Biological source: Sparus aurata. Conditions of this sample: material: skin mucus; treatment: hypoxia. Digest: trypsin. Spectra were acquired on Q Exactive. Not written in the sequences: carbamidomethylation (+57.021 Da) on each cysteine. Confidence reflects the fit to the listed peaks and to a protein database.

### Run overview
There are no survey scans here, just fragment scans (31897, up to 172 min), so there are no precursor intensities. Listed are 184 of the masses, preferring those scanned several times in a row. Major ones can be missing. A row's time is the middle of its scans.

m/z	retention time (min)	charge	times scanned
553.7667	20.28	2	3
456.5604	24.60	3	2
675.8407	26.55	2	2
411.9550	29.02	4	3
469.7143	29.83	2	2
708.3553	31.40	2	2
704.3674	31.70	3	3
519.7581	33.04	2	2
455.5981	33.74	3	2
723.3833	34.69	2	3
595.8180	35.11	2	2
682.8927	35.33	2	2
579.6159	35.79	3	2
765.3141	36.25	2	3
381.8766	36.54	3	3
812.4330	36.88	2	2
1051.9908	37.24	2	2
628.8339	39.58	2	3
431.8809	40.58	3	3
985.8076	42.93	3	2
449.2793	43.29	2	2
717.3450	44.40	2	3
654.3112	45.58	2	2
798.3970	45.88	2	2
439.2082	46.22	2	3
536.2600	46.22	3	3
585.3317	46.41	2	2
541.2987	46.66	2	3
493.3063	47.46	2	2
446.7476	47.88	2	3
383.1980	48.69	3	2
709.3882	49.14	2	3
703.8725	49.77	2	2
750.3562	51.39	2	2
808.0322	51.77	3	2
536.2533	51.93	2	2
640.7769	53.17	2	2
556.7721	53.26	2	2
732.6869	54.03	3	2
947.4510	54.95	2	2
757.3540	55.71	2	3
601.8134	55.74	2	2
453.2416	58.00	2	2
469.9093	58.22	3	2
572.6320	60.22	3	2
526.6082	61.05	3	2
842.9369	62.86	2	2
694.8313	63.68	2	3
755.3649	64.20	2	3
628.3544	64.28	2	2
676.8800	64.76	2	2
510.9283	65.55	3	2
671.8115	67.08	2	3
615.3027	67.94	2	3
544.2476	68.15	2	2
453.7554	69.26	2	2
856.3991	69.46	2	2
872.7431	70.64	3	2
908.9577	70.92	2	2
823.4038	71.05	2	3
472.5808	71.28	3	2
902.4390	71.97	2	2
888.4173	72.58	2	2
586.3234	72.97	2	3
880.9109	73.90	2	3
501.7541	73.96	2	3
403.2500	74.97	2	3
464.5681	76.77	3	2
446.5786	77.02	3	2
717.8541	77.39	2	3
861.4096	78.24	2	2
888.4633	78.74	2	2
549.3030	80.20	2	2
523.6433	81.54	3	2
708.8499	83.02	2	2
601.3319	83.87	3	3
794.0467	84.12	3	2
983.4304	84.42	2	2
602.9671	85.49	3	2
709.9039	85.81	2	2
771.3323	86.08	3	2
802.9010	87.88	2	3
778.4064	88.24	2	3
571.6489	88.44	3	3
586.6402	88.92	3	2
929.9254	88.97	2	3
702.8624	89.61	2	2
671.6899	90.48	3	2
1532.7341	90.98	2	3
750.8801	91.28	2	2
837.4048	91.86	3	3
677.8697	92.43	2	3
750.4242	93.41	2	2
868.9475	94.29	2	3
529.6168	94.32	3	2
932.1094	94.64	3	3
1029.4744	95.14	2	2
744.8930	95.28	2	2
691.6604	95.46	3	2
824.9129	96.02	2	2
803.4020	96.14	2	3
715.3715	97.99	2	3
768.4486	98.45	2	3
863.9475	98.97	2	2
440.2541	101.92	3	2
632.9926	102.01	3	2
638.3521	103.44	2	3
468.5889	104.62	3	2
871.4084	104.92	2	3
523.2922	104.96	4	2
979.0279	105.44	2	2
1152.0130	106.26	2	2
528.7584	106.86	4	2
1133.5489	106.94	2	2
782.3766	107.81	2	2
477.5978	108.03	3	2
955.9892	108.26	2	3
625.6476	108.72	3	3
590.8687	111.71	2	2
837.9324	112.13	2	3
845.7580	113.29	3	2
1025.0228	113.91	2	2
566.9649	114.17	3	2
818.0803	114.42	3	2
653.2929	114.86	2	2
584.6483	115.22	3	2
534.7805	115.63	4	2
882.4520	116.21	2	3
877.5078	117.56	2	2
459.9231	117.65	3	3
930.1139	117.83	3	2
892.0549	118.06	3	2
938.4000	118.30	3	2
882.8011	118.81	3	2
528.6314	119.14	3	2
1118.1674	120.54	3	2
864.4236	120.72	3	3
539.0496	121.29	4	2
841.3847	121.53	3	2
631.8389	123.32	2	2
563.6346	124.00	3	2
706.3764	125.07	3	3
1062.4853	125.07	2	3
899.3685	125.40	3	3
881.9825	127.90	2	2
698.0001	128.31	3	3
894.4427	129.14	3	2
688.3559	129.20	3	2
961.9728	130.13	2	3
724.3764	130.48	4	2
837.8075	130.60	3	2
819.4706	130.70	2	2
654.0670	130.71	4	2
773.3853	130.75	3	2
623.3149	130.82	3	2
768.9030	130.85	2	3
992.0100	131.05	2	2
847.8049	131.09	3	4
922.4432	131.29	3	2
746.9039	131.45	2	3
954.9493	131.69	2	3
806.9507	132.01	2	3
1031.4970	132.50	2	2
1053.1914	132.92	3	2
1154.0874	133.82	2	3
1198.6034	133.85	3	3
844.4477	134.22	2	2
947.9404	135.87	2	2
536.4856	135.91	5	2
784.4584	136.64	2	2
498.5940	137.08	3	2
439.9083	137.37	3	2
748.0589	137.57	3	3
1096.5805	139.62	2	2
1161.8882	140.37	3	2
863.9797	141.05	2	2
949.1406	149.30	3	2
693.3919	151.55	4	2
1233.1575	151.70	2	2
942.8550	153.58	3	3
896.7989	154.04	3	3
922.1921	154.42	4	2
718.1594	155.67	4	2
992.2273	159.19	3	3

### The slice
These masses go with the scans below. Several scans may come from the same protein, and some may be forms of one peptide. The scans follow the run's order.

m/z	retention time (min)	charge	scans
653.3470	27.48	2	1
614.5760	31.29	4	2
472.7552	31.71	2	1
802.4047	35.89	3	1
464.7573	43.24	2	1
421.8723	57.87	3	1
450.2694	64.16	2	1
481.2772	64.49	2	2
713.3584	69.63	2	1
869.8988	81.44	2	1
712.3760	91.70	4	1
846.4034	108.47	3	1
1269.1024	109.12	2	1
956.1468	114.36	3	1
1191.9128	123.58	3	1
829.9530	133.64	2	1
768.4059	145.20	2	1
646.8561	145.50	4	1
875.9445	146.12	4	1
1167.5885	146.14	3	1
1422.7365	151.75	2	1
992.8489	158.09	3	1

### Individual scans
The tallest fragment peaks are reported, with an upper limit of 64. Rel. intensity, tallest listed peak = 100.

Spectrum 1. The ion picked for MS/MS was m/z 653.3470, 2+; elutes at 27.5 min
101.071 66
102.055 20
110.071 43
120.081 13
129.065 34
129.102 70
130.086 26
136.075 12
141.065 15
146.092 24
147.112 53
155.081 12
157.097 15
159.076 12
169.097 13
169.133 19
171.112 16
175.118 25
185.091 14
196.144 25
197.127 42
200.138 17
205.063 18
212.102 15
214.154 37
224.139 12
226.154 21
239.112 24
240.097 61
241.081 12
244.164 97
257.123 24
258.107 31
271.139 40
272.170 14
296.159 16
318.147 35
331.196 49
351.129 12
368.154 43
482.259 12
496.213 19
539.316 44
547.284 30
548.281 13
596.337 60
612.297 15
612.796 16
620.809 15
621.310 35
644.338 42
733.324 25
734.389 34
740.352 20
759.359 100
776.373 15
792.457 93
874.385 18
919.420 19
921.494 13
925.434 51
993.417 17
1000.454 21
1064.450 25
Ions assigned: 147.112 = y1, 244.164 = y2, 539.316 = y5, 596.337 = y6, 792.457 = y8, 921.494 = y9, 257.123 = b2, 129.102 = y1-H2O, 130.086 = y1-NH3, 226.154 = y2-H2O, 239.112 = b2-H2O, 240.097 = b2-NH3, 368.154 = b3-NH3, 496.213 = b4-H2O, 101.071 = a1, 644.338 = prec-H2O++, 296.159 = PPT internal, 102.055 = Imm-E
Suggested sequence: QQQEPVGPPTPK, probability 90%

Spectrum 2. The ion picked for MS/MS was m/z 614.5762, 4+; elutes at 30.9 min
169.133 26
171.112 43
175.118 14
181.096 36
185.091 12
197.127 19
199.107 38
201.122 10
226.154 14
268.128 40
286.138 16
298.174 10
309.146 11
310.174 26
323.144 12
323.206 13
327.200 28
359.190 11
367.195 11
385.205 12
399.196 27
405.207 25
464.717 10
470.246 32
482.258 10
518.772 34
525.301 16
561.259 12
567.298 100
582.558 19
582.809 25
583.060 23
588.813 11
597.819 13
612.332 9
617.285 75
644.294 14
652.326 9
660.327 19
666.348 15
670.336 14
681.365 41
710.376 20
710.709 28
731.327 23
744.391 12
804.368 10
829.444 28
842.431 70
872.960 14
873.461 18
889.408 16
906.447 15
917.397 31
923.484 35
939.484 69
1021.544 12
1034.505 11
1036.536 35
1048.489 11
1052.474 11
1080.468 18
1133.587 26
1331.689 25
Ions assigned: 175.118 = y1, 405.207 = y3, 617.285 = y5, 309.146 = y5++, 842.431 = y7, 939.484 = y8, 470.246 = y8++, 1036.536 = y9, 518.772 = y9++, 1133.587 = y10, 567.298 = y10++, 1331.689 = y12, 666.348 = y12++, 829.444 = y15++, 872.960 = y16++, 923.484 = y17++, 1021.544 = y19++, 681.365 = y19+++, 582.558 = y22++++, 710.376 = b15++, 169.133 = PV-CO internal, 171.112 = PT-CO internal, 181.096 = PT-H2O internal, 185.091 = SP internal, 197.127 = PV internal, 199.107 = PT internal, 201.122 = VT internal, 226.154 = KP internal, 268.128 = PTS-H2O internal, 286.138 = PTS internal, 298.174 = PVT internal, 323.206 = PPK internal, 327.200 = PTK internal, 385.205 = TSPV internal, 482.258 = PTSPV internal, 525.301 = PTKPT internal, 582.809 = y22++++ M+1, 583.060 = y22++++ M+2, 873.461 = y16++ M+1
Suggested sequence: GAPTSPVTSPTKPTPPPPKPDTER, probability 99%

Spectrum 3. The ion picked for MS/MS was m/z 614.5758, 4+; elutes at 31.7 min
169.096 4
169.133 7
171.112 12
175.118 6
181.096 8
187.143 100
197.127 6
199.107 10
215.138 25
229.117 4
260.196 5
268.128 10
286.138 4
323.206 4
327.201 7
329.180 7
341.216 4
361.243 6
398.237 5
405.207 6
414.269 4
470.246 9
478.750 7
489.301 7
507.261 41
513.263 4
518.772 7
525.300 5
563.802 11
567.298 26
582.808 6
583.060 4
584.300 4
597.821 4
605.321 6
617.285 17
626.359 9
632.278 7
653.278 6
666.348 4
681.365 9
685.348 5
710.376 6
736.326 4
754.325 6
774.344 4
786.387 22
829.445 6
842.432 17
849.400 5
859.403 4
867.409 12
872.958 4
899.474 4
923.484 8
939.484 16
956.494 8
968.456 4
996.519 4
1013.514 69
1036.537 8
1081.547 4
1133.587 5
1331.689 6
The same precursor as scan 2. The peaks in common include scan 2's y10, y10++, y12, y12++, y15++, y16++, y17++ and y19+++.
Ions assigned: 175.118 = y1, 405.207 = y3, 617.285 = y5, 842.432 = y7, 939.484 = y8, 470.246 = y8++, 1036.537 = y9, 518.772 = y9++, 1133.587 = y10, 567.298 = y10++, 1331.689 = y12, 666.348 = y12++, 829.445 = y15++, 872.958 = y16++, 923.484 = y17++, 681.365 = y19+++, 710.376 = b15++, 268.128 = PTS-H2O internal, 286.138 = PTS internal, 323.206 = PPK internal, 327.201 = PTK internal, 525.300 = PTKPT internal
Suggested sequence: GAPTSPVTSPTKPTPPPPKPDTER, probability 99%

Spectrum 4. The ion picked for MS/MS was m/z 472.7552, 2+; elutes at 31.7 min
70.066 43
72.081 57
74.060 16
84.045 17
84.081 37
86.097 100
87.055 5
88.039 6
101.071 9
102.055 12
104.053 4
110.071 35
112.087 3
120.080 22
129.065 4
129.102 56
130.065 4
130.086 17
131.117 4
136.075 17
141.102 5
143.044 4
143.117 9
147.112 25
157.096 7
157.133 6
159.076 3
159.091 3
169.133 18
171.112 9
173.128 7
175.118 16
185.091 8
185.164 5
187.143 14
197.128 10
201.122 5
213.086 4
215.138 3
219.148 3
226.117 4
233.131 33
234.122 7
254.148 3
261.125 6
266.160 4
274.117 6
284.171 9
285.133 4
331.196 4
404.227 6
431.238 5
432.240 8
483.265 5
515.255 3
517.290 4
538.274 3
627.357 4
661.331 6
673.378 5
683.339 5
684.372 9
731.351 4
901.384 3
Ions assigned: 147.112 = y1, 284.171 = y2, 431.238 = y3, 627.357 = y5, 684.372 = y6, 261.125 = b2, 661.331 = b6, 129.102 = y1-H2O, 130.086 = y1-NH3, 266.160 = y2-H2O, 197.128 = b2-CH4SO, 254.148 = b3-CH4SO, 233.131 = a2, 143.117 = IG-CO internal, 171.112 = IG internal, 285.133 = FH internal, 70.066 = Imm-P, 72.081 = Imm-V, 84.081 = Imm-K-NH3, 86.097 = Imm-L/I, 104.053 = Imm-M, 110.071 = Imm-H, 120.080 = Imm-F
Suggested sequence: M(ox)IGPVFHK, probability 99%

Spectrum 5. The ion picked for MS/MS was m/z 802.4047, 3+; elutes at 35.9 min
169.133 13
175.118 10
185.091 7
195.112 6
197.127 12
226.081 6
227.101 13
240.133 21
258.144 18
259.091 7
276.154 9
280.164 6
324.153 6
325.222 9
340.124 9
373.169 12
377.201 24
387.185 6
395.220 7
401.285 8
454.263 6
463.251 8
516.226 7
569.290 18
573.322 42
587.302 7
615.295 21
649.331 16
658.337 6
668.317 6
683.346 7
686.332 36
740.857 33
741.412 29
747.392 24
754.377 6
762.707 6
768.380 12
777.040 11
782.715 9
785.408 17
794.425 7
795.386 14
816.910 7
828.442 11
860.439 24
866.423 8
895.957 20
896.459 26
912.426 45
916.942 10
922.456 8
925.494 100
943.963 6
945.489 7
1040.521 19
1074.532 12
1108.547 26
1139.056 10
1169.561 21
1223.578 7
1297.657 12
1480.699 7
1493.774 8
Ions assigned: 276.154 = y2, 377.201 = y3, 573.322 = y5, 741.412 = y7, 828.442 = y8, 925.494 = y9, 463.251 = y9++, 1040.521 = y10, 1169.561 = y11, 1297.657 = y12, 649.331 = y12++, 1493.774 = y14, 747.392 = y14++, 860.439 = y16++, 895.957 = y17++, 945.489 = y18++, 1074.532 = y20++, 1139.056 = y21++, 258.144 = b2, 387.185 = b3, 516.226 = b4, 615.295 = b5, 686.332 = b6, 912.426 = b8, 1108.547 = b10, 683.346 = b12++, 1480.699 = b13, 740.857 = b13++, 916.942 = b17++, 240.133 = b2-H2O, 185.091 = b3-H2O++, 668.317 = b6-H2O, 587.302 = a5, 658.337 = a6, 169.133 = PV-CO internal, 197.127 = PV internal, 227.101 = PE internal, 259.091 = EE internal, 324.153 = PEP internal, 325.222 = PVK internal, 373.169 = KED internal, 454.263 = EPVK internal, 569.290 = PVKED internal, 896.459 = y17++ M+1
Suggested sequence: KEEEVAPEPVKEDPSPAPVTEK, probability 99%

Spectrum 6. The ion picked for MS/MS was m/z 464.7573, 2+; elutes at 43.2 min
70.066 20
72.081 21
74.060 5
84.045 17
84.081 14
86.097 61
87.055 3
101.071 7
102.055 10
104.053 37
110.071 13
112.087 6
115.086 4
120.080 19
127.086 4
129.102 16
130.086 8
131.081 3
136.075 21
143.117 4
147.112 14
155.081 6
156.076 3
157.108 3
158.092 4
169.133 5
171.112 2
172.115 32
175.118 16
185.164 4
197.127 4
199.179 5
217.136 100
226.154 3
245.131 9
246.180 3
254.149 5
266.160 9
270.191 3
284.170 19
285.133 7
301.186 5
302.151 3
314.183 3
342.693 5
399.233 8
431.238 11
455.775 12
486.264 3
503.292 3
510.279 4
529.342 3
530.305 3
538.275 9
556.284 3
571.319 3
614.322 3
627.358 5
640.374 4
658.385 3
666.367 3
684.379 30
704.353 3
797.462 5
Relative to scan 4, this peptide measures about 16.00 Da lighter. Shared peaks include that scan's y1, y2, y3, y5 and y6. Shifted by that mass: scan 4's b2 to 245.131.
Ions assigned: 147.112 = y1, 284.170 = y2, 431.238 = y3, 530.305 = y4, 627.358 = y5, 314.183 = y5++, 684.379 = y6, 342.693 = y6++, 797.462 = y7, 399.233 = y7++, 245.131 = b2, 302.151 = b3, 129.102 = y1-H2O, 130.086 = y1-NH3, 266.160 = y2-H2O, 217.136 = a2, 127.086 = GP-CO internal, 143.117 = IG-CO internal, 155.081 = GP internal, 169.133 = PV-CO internal, 171.112 = IG internal, 197.127 = PV internal, 254.149 = GPV internal, 285.133 = FH internal, 70.066 = Imm-P, 72.081 = Imm-V, 84.081 = Imm-K-NH3, 86.097 = Imm-L/I, 104.053 = Imm-M, 110.071 = Imm-H, 120.080 = Imm-F
Suggested sequence: MIGPVFHK, probability 99%

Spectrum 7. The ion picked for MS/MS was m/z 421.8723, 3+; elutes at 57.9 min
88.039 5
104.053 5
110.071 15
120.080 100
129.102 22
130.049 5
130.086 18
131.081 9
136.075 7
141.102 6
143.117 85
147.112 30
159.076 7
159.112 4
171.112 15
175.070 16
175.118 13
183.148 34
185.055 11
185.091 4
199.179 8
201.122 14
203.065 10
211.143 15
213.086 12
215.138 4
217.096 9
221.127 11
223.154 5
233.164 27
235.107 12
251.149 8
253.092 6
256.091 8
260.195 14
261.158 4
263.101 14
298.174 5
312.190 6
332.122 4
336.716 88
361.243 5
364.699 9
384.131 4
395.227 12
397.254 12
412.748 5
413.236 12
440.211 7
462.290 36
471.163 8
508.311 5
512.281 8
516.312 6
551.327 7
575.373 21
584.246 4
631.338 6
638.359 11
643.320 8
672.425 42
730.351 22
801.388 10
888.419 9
Ions assigned: 147.112 = y1, 260.195 = y2, 397.254 = y3, 512.281 = y4, 643.320 = y5, 730.351 = y6, 801.388 = y7, 888.419 = y8, 261.158 = b2, 129.102 = y1-H2O, 130.086 = y1-NH3, 233.164 = a2, 384.131 = MDH internal, 471.163 = SMDH internal, 88.039 = Imm-D, 104.053 = Imm-M, 110.071 = Imm-H, 120.080 = Imm-F
Suggested sequence: LFDSASMDHIK, probability 99%
Another precursor seems to contribute: GLPITTIK (2+), giving 171.112 = b2, 361.243 = y3, 462.290 = y4, 575.373 = y5, 672.425 = y6

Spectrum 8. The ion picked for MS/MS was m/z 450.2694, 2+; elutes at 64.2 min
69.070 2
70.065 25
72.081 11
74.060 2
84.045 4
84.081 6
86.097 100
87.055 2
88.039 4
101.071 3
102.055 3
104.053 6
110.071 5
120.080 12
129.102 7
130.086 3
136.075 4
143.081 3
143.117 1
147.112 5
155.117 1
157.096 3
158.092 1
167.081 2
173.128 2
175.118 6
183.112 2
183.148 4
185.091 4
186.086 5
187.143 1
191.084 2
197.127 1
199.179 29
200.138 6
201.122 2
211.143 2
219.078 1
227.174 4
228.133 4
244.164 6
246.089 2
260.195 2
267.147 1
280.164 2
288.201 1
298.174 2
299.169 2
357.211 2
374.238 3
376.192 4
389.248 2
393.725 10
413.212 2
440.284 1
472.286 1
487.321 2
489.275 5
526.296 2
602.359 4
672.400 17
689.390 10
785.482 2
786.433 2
Ions assigned: 147.112 = y1, 489.275 = y4, 602.359 = y5, 689.390 = y6, 393.725 = y7++, 211.143 = b2, 298.174 = b3, 129.102 = y1-H2O, 130.086 = y1-NH3, 280.164 = b3-H2O, 183.148 = a2, 157.096 = PS-CO internal, 167.081 = PS-H2O internal, 173.128 = SI-CO internal, 183.112 = SI-H2O internal, 185.091 = PS internal, 201.122 = SI internal, 70.065 = Imm-P, 84.045 = Imm-E-H2O, 84.081 = Imm-K-NH3, 86.097 = Imm-L/I, 102.055 = Imm-E
Suggested sequence: LPSIREGK, probability 55%; else LPSLLSNR, probability 20%
The evidence is split between these peptides.
Another precursor seems to contribute: LIGQLNLK (2+), giving 227.174 = b2, 260.195 = y2, 374.238 = y3, 487.321 = y4, 672.400 = y6, 785.482 = y7

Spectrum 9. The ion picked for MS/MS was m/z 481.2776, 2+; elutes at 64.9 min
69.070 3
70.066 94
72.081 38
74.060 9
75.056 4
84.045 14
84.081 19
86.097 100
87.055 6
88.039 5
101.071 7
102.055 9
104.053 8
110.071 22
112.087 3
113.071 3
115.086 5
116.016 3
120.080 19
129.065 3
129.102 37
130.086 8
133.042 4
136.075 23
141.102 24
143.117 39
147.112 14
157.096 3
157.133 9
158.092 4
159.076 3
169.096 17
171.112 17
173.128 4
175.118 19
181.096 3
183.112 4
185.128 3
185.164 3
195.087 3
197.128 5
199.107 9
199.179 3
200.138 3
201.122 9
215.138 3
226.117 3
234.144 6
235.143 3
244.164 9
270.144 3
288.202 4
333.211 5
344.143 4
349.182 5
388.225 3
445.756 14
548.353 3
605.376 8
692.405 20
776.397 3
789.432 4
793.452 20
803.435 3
Ions assigned: 175.118 = y1, 288.202 = y2, 548.353 = y4, 605.376 = y5, 692.405 = y6, 793.452 = y7, 445.756 = y8++, 169.096 = b2, 270.144 = b3, 158.092 = y1-NH3, 388.225 = y7-H2O++, 141.102 = a2, 171.112 = PT-CO internal, 181.096 = PT-H2O internal, 199.107 = PT internal, 70.066 = Imm-P, 74.060 = Imm-T, 86.097 = Imm-L/I, 112.087 = Imm-R-NH3, 120.080 = Imm-F
Suggested sequence: APTSGFLIR, probability 99%

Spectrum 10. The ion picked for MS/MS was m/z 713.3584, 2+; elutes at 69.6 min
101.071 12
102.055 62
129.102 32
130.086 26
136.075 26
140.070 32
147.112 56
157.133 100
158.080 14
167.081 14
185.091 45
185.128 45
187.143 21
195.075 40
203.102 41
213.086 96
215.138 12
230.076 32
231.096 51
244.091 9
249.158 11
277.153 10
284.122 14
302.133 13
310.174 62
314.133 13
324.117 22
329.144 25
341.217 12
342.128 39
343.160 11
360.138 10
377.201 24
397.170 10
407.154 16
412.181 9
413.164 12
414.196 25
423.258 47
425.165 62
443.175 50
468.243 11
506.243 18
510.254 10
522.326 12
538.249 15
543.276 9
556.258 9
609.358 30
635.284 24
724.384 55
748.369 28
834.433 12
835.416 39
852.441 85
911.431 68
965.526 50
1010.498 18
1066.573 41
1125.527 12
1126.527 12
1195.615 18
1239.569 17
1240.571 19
Ions assigned: 147.112 = y1, 310.174 = y2, 423.258 = y3, 522.326 = y4, 609.358 = y5, 724.384 = y6, 852.441 = y7, 965.526 = y8, 1066.573 = y9, 1195.615 = y10, 231.096 = b2, 360.138 = b3, 129.102 = y1-H2O, 130.086 = y1-NH3, 834.433 = y7-H2O, 835.416 = y7-NH3, 213.086 = b2-H2O, 342.128 = b3-H2O, 443.175 = b4-H2O, 556.258 = b5-H2O, 102.055 = a1, 203.102 = a2, 187.143 = TL-CO internal, 215.138 = TL internal, 244.091 = QD internal, 249.158 = LY-CO internal, 277.153 = LY internal, 284.122 = DSV-H2O internal, 302.133 = DSV internal, 101.071 = Imm-Q, 136.075 = Imm-Y
Suggested sequence: ETETLQDSVLYK, probability 99%

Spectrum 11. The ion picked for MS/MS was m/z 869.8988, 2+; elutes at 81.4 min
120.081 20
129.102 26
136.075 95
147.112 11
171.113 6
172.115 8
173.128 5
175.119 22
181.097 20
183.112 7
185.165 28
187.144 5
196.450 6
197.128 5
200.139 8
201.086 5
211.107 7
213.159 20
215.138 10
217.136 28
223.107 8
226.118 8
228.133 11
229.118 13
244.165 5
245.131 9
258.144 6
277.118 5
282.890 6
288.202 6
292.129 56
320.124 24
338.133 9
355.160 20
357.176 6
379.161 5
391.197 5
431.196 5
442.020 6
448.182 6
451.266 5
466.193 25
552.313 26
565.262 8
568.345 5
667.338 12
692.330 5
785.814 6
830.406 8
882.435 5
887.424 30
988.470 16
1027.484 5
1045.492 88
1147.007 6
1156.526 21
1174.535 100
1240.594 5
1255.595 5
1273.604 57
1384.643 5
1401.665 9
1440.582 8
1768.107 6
Ions assigned: 175.119 = y1, 288.202 = y2, 451.266 = y3, 552.313 = y4, 667.338 = y5, 830.406 = y6, 887.424 = y7, 988.470 = y8, 1045.492 = y9, 1174.535 = y10, 1273.604 = y11, 1401.665 = y12, 338.133 = b3, 466.193 = b4, 565.262 = b5, 1027.484 = y9-H2O, 1156.526 = y10-H2O, 1255.595 = y11-H2O, 1384.643 = y12-NH3, 692.330 = y12-H2O++, 320.124 = b3-H2O, 448.182 = b4-H2O, 200.139 = QV-CO internal, 211.107 = VE-H2O internal, 228.133 = QV internal, 229.118 = VE internal, 292.129 = YQ internal, 357.176 = QVE internal, 379.161 = SYQ internal, 391.197 = YQV internal, 136.075 = Imm-Y
Suggested sequence: SSYQVEGTGYDTYLR, probability 99%

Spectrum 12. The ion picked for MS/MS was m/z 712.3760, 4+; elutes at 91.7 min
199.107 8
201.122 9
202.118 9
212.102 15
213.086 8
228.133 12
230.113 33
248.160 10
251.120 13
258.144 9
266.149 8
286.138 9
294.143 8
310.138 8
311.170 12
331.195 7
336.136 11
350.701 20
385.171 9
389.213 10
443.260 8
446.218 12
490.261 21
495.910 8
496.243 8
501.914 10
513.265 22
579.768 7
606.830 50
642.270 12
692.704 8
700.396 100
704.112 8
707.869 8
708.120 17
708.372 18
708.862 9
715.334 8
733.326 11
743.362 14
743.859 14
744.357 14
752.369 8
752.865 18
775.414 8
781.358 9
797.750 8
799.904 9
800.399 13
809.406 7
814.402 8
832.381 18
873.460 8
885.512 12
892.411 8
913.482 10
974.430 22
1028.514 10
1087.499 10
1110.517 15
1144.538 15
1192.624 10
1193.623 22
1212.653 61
Ions assigned: 389.213 = y3, 490.261 = y4, 700.396 = y6, 350.701 = y6++, 885.512 = y8, 443.260 = y8++, 1212.653 = y11, 606.830 = y11++, 775.414 = y14++, 230.113 = b2, 258.144 = y2-NH3, 212.102 = b2-H2O, 213.086 = b2-NH3, 311.170 = b3-H2O, 892.411 = b8-NH3, 446.218 = b8-H2O++, 752.369 = b13-H2O++, 752.865 = b13-NH3++, 809.406 = b14-NH3++, 202.118 = a2, 707.869 = prec-H2O++++, 708.120 = prec-NH3++++, 199.107 = PT internal, 201.122 = TV internal, 228.133 = VQ internal, 385.171 = PTEG internal, 513.265 = PTEGK internal, 708.372 = prec-NH3++++ M+1
Suggested sequence: QTVQDTVHIFQHSIPTEGKPITNQK, probability 90%

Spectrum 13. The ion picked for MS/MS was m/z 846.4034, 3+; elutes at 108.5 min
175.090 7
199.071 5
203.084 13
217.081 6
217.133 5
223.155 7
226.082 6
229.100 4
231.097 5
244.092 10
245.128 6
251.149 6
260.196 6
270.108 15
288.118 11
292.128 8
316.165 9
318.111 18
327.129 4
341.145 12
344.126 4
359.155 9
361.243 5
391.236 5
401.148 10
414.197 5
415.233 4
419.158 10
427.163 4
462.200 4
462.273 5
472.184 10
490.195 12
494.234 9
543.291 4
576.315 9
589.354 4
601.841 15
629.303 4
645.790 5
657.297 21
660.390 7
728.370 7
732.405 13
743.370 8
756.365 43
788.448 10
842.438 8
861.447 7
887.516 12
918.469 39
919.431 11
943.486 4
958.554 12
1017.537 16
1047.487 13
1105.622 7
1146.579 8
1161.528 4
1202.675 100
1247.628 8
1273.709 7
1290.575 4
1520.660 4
Ions assigned: 260.196 = y2, 391.236 = y3, 462.273 = y4, 576.315 = y5, 732.405 = y7, 861.447 = y8, 918.469 = y9, 1017.537 = y10, 1146.579 = y11, 1247.628 = y12, 251.149 = b2, 494.234 = b5, 657.297 = b6, 756.365 = b7, 919.431 = b8, 1047.487 = b9, 1161.528 = b10, 1290.575 = b11, 645.790 = b11++, 1520.660 = b13, 223.155 = a2, 629.303 = a6, 728.370 = a7, 244.092 = DGA internal, 292.128 = GAY internal
Suggested sequence: HIDGAYVYQNETEVGEGVNAMIK, probability 99%

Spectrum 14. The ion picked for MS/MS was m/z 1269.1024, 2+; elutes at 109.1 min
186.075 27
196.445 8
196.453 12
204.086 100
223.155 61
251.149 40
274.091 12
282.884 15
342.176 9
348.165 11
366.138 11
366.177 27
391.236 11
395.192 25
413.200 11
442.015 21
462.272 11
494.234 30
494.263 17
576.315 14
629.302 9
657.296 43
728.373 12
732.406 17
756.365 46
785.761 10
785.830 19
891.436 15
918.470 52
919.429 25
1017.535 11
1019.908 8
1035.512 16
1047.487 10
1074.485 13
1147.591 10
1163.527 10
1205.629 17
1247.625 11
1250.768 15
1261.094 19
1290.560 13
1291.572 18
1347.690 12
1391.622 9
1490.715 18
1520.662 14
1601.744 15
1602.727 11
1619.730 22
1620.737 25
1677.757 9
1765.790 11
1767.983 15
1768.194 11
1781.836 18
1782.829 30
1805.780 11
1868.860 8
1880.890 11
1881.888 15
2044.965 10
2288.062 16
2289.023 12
The same neutral mass as scan 13, at another charge. Shared peaks include that scan's b13, y3, y4, y5, y7, y9, y10 and y12.
Ions assigned: 391.236 = y3, 462.272 = y4, 576.315 = y5, 732.406 = y7, 918.470 = y9, 1017.535 = y10, 1247.625 = y12, 1490.715 = y14, 1781.836 = y16, 1880.890 = y17, 251.149 = b2, 366.177 = b3, 494.234 = b5, 657.296 = b6, 756.365 = b7, 919.429 = b8, 1047.487 = b9, 1290.560 = b11, 1391.622 = b12, 1520.662 = b13, 1619.730 = b14, 1805.780 = b16, 348.165 = b3-H2O, 223.155 = a2, 629.302 = a6, 728.373 = a7, 891.436 = a8, 342.176 = GVNA internal, 1291.572 = b11 M+1, 1620.737 = b14 M+1, 1782.829 = y16 M+1, 1881.888 = y17 M+1
Suggested sequence: HIDGAYVYQNETEVGEGVNAMIK, probability 99%

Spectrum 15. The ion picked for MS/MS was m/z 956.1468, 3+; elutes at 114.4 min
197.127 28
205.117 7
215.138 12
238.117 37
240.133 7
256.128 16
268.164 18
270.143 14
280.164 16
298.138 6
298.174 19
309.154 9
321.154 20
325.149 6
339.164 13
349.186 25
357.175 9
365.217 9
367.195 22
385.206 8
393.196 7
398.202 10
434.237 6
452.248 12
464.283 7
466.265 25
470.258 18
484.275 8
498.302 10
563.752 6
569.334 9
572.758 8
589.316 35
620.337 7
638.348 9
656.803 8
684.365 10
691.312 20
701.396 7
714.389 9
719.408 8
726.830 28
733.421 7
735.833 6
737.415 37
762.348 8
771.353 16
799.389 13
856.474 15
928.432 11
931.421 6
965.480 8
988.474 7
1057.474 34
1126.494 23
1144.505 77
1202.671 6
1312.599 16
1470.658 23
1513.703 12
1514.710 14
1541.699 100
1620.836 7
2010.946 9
Ions assigned: 205.117 = y2, 393.196 = y4, 589.316 = y6, 856.474 = y9, 498.302 = b4, 569.334 = b5, 684.365 = b6, 799.389 = b7, 928.432 = b8, 1057.474 = b9, 1144.505 = b10, 572.758 = b10++, 1312.599 = b12, 656.803 = b12++, 1470.658 = b14, 735.833 = b14++, 1541.699 = b15, 771.353 = b15++, 2010.946 = b20, 1126.494 = b10-H2O, 563.752 = b10-H2O++, 691.312 = b13-H2O++, 726.830 = b14-H2O++, 762.348 = b15-H2O++, 1513.703 = a15, 197.127 = VP internal, 215.138 = TL internal, 238.117 = SPA-H2O internal, 240.133 = AAP internal, 256.128 = SPA internal, 268.164 = PAV internal, 280.164 = PVT-H2O internal, 298.174 = PVT internal, 357.175 = PAST internal, 365.217 = PAVP internal, 385.206 = PVTS internal, 398.202 = PASAA internal, 464.283 = PAVPV internal, 470.258 = PASTL internal, 484.275 = PVTSV internal, 1514.710 = a15 M+1
Suggested sequence: RVEIADDEESPASAAPASTLPAVPVTSVS, probability 99%

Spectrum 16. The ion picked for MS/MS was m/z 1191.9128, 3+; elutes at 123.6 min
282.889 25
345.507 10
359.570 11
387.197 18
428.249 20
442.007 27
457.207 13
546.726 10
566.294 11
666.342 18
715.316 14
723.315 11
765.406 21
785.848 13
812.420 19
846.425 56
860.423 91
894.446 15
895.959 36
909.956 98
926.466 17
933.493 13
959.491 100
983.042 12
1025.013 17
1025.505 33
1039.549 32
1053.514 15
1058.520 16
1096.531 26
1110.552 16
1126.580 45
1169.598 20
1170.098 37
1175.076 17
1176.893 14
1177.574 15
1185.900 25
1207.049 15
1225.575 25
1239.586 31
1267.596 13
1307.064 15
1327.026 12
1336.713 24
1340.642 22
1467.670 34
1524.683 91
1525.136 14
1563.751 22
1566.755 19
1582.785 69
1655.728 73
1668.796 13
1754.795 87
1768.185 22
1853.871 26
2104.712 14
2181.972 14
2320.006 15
Ions assigned: 666.342 = y6, 765.406 = y7, 894.446 = y8, 1096.531 = y10, 1225.575 = y11, 1467.670 = y14, 1524.683 = y15, 1655.728 = y16, 1754.795 = y17, 1853.871 = y18, 1267.596 = y24++, 387.197 = b3, 926.466 = b9, 1039.549 = b10, 1126.580 = b11, 1336.713 = b13, 1582.785 = b15, 860.423 = b16++, 909.956 = b17++, 959.491 = b18++, 1025.013 = b19++, 1053.514 = b20++, 1110.552 = b22++, 566.294 = b5-NH3, 1185.900 = prec-NH3+++, 457.207 = PIMD internal, 1025.505 = b19++ M+1
Suggested sequence: TERPVNSAAISPIMDHVVMGGGQEAMEVTTTSTR picked at isotope +1, probability 99%

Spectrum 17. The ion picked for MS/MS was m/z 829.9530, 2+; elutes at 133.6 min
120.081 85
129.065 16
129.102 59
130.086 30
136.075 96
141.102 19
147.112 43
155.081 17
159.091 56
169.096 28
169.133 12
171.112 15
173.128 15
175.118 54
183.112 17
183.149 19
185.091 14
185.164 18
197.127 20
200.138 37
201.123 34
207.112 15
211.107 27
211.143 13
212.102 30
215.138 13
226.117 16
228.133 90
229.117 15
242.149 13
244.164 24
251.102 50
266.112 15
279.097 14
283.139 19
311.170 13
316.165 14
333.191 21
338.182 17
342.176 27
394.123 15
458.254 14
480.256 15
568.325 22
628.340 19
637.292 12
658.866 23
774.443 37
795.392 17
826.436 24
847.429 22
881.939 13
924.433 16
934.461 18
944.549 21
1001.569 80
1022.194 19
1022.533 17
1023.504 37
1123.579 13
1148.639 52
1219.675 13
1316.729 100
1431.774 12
Ions assigned: no assignments
Suggested sequence: none found

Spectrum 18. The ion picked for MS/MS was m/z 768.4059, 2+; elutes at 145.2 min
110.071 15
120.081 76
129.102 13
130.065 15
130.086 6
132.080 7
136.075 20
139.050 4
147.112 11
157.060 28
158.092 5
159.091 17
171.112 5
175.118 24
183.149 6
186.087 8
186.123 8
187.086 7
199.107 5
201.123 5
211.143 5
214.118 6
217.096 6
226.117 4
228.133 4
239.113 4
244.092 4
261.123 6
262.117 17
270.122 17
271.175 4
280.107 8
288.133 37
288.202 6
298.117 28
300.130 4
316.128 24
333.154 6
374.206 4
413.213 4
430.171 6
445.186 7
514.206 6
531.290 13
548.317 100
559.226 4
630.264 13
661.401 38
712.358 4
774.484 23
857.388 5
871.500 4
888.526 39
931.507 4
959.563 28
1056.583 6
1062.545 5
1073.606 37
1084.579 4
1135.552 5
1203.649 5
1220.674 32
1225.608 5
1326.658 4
Ions assigned: 175.118 = y1, 288.202 = y2, 548.317 = y4, 661.401 = y5, 774.484 = y6, 888.526 = y7, 959.563 = y8, 1073.606 = y9, 1220.674 = y10, 316.128 = b2, 158.092 = y1-NH3, 271.175 = y2-NH3, 531.290 = y4-NH3, 871.500 = y7-NH3, 1056.583 = y9-NH3, 1203.649 = y10-NH3, 298.117 = b2-H2O, 445.186 = b3-H2O, 559.226 = b4-H2O, 630.264 = b5-H2O, 857.388 = b7-H2O, 288.133 = a2, 183.149 = LP-CO internal, 186.087 = NA internal, 211.143 = LP internal, 228.133 = NL internal, 261.123 = PY internal, 262.117 = FN internal, 300.130 = NAN internal, 333.154 = FNA internal, 374.206 = LPY internal, 413.213 = NANL internal, 120.081 = Imm-F, 136.075 = Imm-Y, 159.091 = Imm-W
Suggested sequence: EWFNANLLPYLR, probability 99%

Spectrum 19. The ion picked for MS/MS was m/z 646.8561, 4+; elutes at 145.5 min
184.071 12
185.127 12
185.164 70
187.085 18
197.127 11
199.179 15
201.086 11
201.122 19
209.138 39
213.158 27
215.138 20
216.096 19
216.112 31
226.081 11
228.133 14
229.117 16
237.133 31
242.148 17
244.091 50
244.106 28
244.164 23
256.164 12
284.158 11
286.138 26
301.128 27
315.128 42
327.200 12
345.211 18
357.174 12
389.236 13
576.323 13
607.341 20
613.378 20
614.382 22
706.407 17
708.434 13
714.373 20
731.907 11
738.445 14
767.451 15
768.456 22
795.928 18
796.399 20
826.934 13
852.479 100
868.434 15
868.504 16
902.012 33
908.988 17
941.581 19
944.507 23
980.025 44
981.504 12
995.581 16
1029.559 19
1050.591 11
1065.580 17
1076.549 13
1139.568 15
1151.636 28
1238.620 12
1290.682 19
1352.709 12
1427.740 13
Ions assigned: 389.236 = y3, 1076.549 = y9, 1290.682 = y11, 1427.740 = y12, 714.373 = y12++, 908.988 = y15++, 944.507 = y16++, 980.025 = y17++, 1029.559 = y18++, 213.158 = b2, 327.200 = b3, 185.164 = a2, 242.148 = AVA internal, 256.164 = AAL internal, 315.128 = NEA internal, 357.174 = LNE internal
Suggested sequence: VLNEAVAALLYHTITLSRDDLEK, probability 90%

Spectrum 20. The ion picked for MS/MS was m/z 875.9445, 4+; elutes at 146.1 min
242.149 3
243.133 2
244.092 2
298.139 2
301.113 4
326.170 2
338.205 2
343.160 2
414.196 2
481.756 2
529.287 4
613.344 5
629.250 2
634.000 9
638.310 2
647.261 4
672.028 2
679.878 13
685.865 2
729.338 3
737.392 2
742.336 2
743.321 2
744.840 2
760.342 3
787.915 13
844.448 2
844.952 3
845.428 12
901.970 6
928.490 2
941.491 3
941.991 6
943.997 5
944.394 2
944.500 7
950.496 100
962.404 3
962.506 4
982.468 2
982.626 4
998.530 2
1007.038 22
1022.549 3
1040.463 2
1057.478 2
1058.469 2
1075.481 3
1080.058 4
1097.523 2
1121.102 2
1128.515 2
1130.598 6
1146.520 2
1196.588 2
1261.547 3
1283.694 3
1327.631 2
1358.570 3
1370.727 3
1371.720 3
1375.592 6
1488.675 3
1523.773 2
Ions assigned: 529.287 = y4, 679.878 = y12++, 737.392 = y13++, 787.915 = y14++, 845.428 = y15++, 901.970 = y16++, 950.496 = y17++, 634.000 = y17+++, 1007.038 = y18++, 647.261 = b7, 760.342 = b8, 962.404 = b10, 1075.481 = b11, 1146.520 = b12, 1261.547 = b13, 1375.592 = b14, 1488.675 = b15, 941.491 = y17-H2O++, 941.991 = y17-NH3++, 998.530 = y18-NH3++, 629.250 = b7-H2O, 742.336 = b8-H2O, 743.321 = b8-NH3, 944.394 = b10-H2O, 1057.478 = b11-H2O, 1058.469 = b11-NH3, 1128.515 = b12-H2O, 1358.570 = b14-NH3, 301.113 = ADN internal, 326.170 = PID internal, 343.160 = DNI internal, 414.196 = NALD internal
Suggested sequence: TDTGSNALDSLADNIIPIDTDATSLSTLRPWAR, probability 90%

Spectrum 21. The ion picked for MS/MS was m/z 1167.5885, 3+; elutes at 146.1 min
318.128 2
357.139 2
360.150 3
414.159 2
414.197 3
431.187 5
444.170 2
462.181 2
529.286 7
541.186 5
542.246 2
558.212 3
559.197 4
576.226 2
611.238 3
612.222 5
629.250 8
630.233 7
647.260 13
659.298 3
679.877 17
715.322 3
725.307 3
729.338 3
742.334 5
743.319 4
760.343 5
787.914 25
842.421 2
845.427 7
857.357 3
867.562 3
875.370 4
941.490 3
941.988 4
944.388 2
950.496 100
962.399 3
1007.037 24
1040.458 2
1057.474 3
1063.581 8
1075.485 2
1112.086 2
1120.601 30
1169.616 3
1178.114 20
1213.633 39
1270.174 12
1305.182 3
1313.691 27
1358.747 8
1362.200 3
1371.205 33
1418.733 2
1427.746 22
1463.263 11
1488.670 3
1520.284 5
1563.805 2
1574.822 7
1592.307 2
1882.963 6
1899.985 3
The same neutral mass as scan 20, at another charge and at about the same time. Shared peaks include scan 20's b11, b15, y4, y12++, y14++, y15++, y17++ and y18++.
Ions assigned: 529.286 = y4, 1358.747 = y12, 679.877 = y12++, 1574.822 = y14, 787.914 = y14++, 845.427 = y15++, 1899.985 = y17, 950.496 = y17++, 1007.037 = y18++, 1063.581 = y19++, 1120.601 = y20++, 1178.114 = y21++, 1213.633 = y22++, 1270.174 = y23++, 1313.691 = y24++, 1371.205 = y25++, 1427.746 = y26++, 1463.263 = y27++, 1520.284 = y28++, 1563.805 = y29++, 1592.307 = y30++, 318.128 = b3, 462.181 = b5, 576.226 = b6, 647.260 = b7, 760.343 = b8, 875.370 = b9, 962.399 = b10, 1075.485 = b11, 1488.670 = b15, 1882.963 = y17-NH3, 941.490 = y17-H2O++, 941.988 = y17-NH3++, 1112.086 = y20-NH3++, 1305.182 = y24-NH3++, 1362.200 = y25-H2O++, 1418.733 = y26-H2O++, 357.139 = b4-H2O, 444.170 = b5-H2O, 558.212 = b6-H2O, 559.197 = b6-NH3, 629.250 = b7-H2O, 630.233 = b7-NH3, 742.334 = b8-H2O, 743.319 = b8-NH3, 857.357 = b9-H2O, 944.388 = b10-H2O, 1057.474 = b11-H2O, 360.150 = TGSN internal, 414.197 = NALD internal, 542.246 = PIDTD internal
Suggested sequence: TDTGSNALDSLADNIIPIDTDATSLSTLRPWAR, probability 99%

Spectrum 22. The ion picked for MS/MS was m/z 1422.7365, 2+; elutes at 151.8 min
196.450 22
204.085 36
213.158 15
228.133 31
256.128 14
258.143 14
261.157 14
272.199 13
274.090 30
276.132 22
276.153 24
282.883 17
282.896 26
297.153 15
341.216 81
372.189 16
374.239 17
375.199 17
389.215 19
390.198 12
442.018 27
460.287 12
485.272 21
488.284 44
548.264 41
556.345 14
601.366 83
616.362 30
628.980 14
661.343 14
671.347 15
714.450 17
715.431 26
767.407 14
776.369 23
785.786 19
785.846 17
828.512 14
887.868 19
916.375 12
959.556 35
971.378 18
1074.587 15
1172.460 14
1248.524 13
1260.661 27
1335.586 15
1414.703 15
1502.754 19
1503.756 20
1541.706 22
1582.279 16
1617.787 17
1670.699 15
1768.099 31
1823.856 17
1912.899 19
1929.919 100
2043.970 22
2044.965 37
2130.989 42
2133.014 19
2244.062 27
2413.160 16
Ions assigned: 276.153 = y2, 616.362 = y5, 715.431 = y6, 828.512 = y7, 959.556 = y8, 1074.587 = y9, 1260.661 = y10, 1502.754 = y13, 1617.787 = y14, 1929.919 = y17, 2043.970 = y18, 2130.989 = y19, 2244.062 = y20, 213.158 = b2, 341.216 = b3, 488.284 = b4, 601.366 = b5, 714.450 = b6, 258.143 = y2-H2O, 1912.899 = y17-NH3, 460.287 = a4, 228.133 = VQ internal, 261.157 = FL internal, 276.132 = QF internal, 374.239 = FLL internal, 375.199 = VQF internal, 389.215 = QFL internal, 1503.756 = y13 M+1, 2044.965 = y18 M+1
Suggested sequence: LVQFLLSNPTNDGGQWDMLVNLIEK, probability 99%

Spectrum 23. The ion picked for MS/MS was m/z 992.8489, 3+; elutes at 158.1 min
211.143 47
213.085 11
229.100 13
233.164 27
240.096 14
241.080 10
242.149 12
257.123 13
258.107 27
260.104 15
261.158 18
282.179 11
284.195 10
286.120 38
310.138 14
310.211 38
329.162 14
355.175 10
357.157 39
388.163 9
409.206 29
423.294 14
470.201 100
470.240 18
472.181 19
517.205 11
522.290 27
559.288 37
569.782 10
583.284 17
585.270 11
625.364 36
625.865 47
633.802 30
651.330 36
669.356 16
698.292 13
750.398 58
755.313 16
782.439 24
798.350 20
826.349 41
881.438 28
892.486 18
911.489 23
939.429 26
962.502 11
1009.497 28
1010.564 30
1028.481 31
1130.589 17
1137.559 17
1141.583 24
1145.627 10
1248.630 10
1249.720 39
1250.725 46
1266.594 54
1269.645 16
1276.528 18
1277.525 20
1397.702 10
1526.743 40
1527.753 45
Ions assigned: 559.288 = y6, 1028.481 = y10, 261.158 = b2, 669.356 = b6, 782.439 = b7, 911.489 = b8, 1141.583 = b10, 1269.645 = b11, 1397.702 = b12, 1526.743 = b13, 233.164 = a2, 1527.753 = b13 M+1
Suggested sequence: FLPPDVLEVMQQEPIVLPAWDPMGALA, probability 90%

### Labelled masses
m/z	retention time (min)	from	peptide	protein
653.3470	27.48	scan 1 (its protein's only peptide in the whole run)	QQQEPVGPPTPK	High mobility group AT-hook 1a (A0A671WAX0) (rests on one peptide)
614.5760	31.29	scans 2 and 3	GAPTSPVTSPTKPTPPPPKPDTER	znf185
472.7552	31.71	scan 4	M(ox)IGPVFHK	txnb
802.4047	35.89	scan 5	KEEEVAPEPVKEDPSPAPVTEK	znf185
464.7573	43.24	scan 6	MIGPVFHK	txnb
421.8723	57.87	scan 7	LFDSASMDHIK	EIF3I
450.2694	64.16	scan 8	LPSIREGK (uncertain)	-
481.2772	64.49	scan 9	APTSGFLIR	znf185
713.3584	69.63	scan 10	ETETLQDSVLYK	PPT1
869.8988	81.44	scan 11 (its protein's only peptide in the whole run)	SSYQVEGTGYDTYLR	FHIP2A (rests on one peptide)
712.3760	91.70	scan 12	QTVQDTVHIFQHSIPTEGKPITNQK	BLMH
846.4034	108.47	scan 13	HIDGAYVYQNETEVGEGVNAMIK	AKR1B1
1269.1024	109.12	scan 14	HIDGAYVYQNETEVGEGVNAMIK	AKR1B1
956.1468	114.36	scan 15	RVEIADDEESPASAAPASTLPAVPVTSVS	znf185
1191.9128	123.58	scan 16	TERPVNSAAISPIMDHVVMGGGQEAMEVTTTSTR picked at isotope +1	EIF3I
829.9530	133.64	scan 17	unlabelled	-
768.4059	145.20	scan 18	EWFNANLLPYLR	PPT1
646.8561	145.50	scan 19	VLNEAVAALLYHTITLSRDDLEK	ctbp1
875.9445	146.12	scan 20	TDTGSNALDSLADNIIPIDTDATSLSTLRPWAR	znf185
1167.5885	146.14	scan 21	TDTGSNALDSLADNIIPIDTDATSLSTLRPWAR	znf185
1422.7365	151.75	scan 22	LVQFLLSNPTNDGGQWDMLVNLIEK	BLMH
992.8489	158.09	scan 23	FLPPDVLEVMQQEPIVLPAWDPMGALA	BLMH

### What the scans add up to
- Scans 2, 3, 5, 9, 15, 20 and 21: 5 peptides of Zinc finger protein 185 with LIM domain (znf185, A0A671VRK1). These scans cover residues 54-86, 187-215, 250-271 and 869-901 of its 1139 residues.
- Scans 7 and 16: 2 peptides of Eukaryotic translation initiation factor 3 subunit I (EIF3I, A0A671THB7). These scans cover residues 214-224 and 228-261 of its 325 residues.
- Scans 10 and 18: 2 peptides of Palmitoyl-protein thioesterase 1 (PPT1, A0A671U5R9). These scans cover residues 282-293 and 323-334 of its 334 residues.
- Scans 12, 22 and 23: 3 peptides of Bleomycin hydrolase (BLMH, A0A671WMG5). These scans cover residues 43-67, 131-155 and 426-452 of its 452 residues.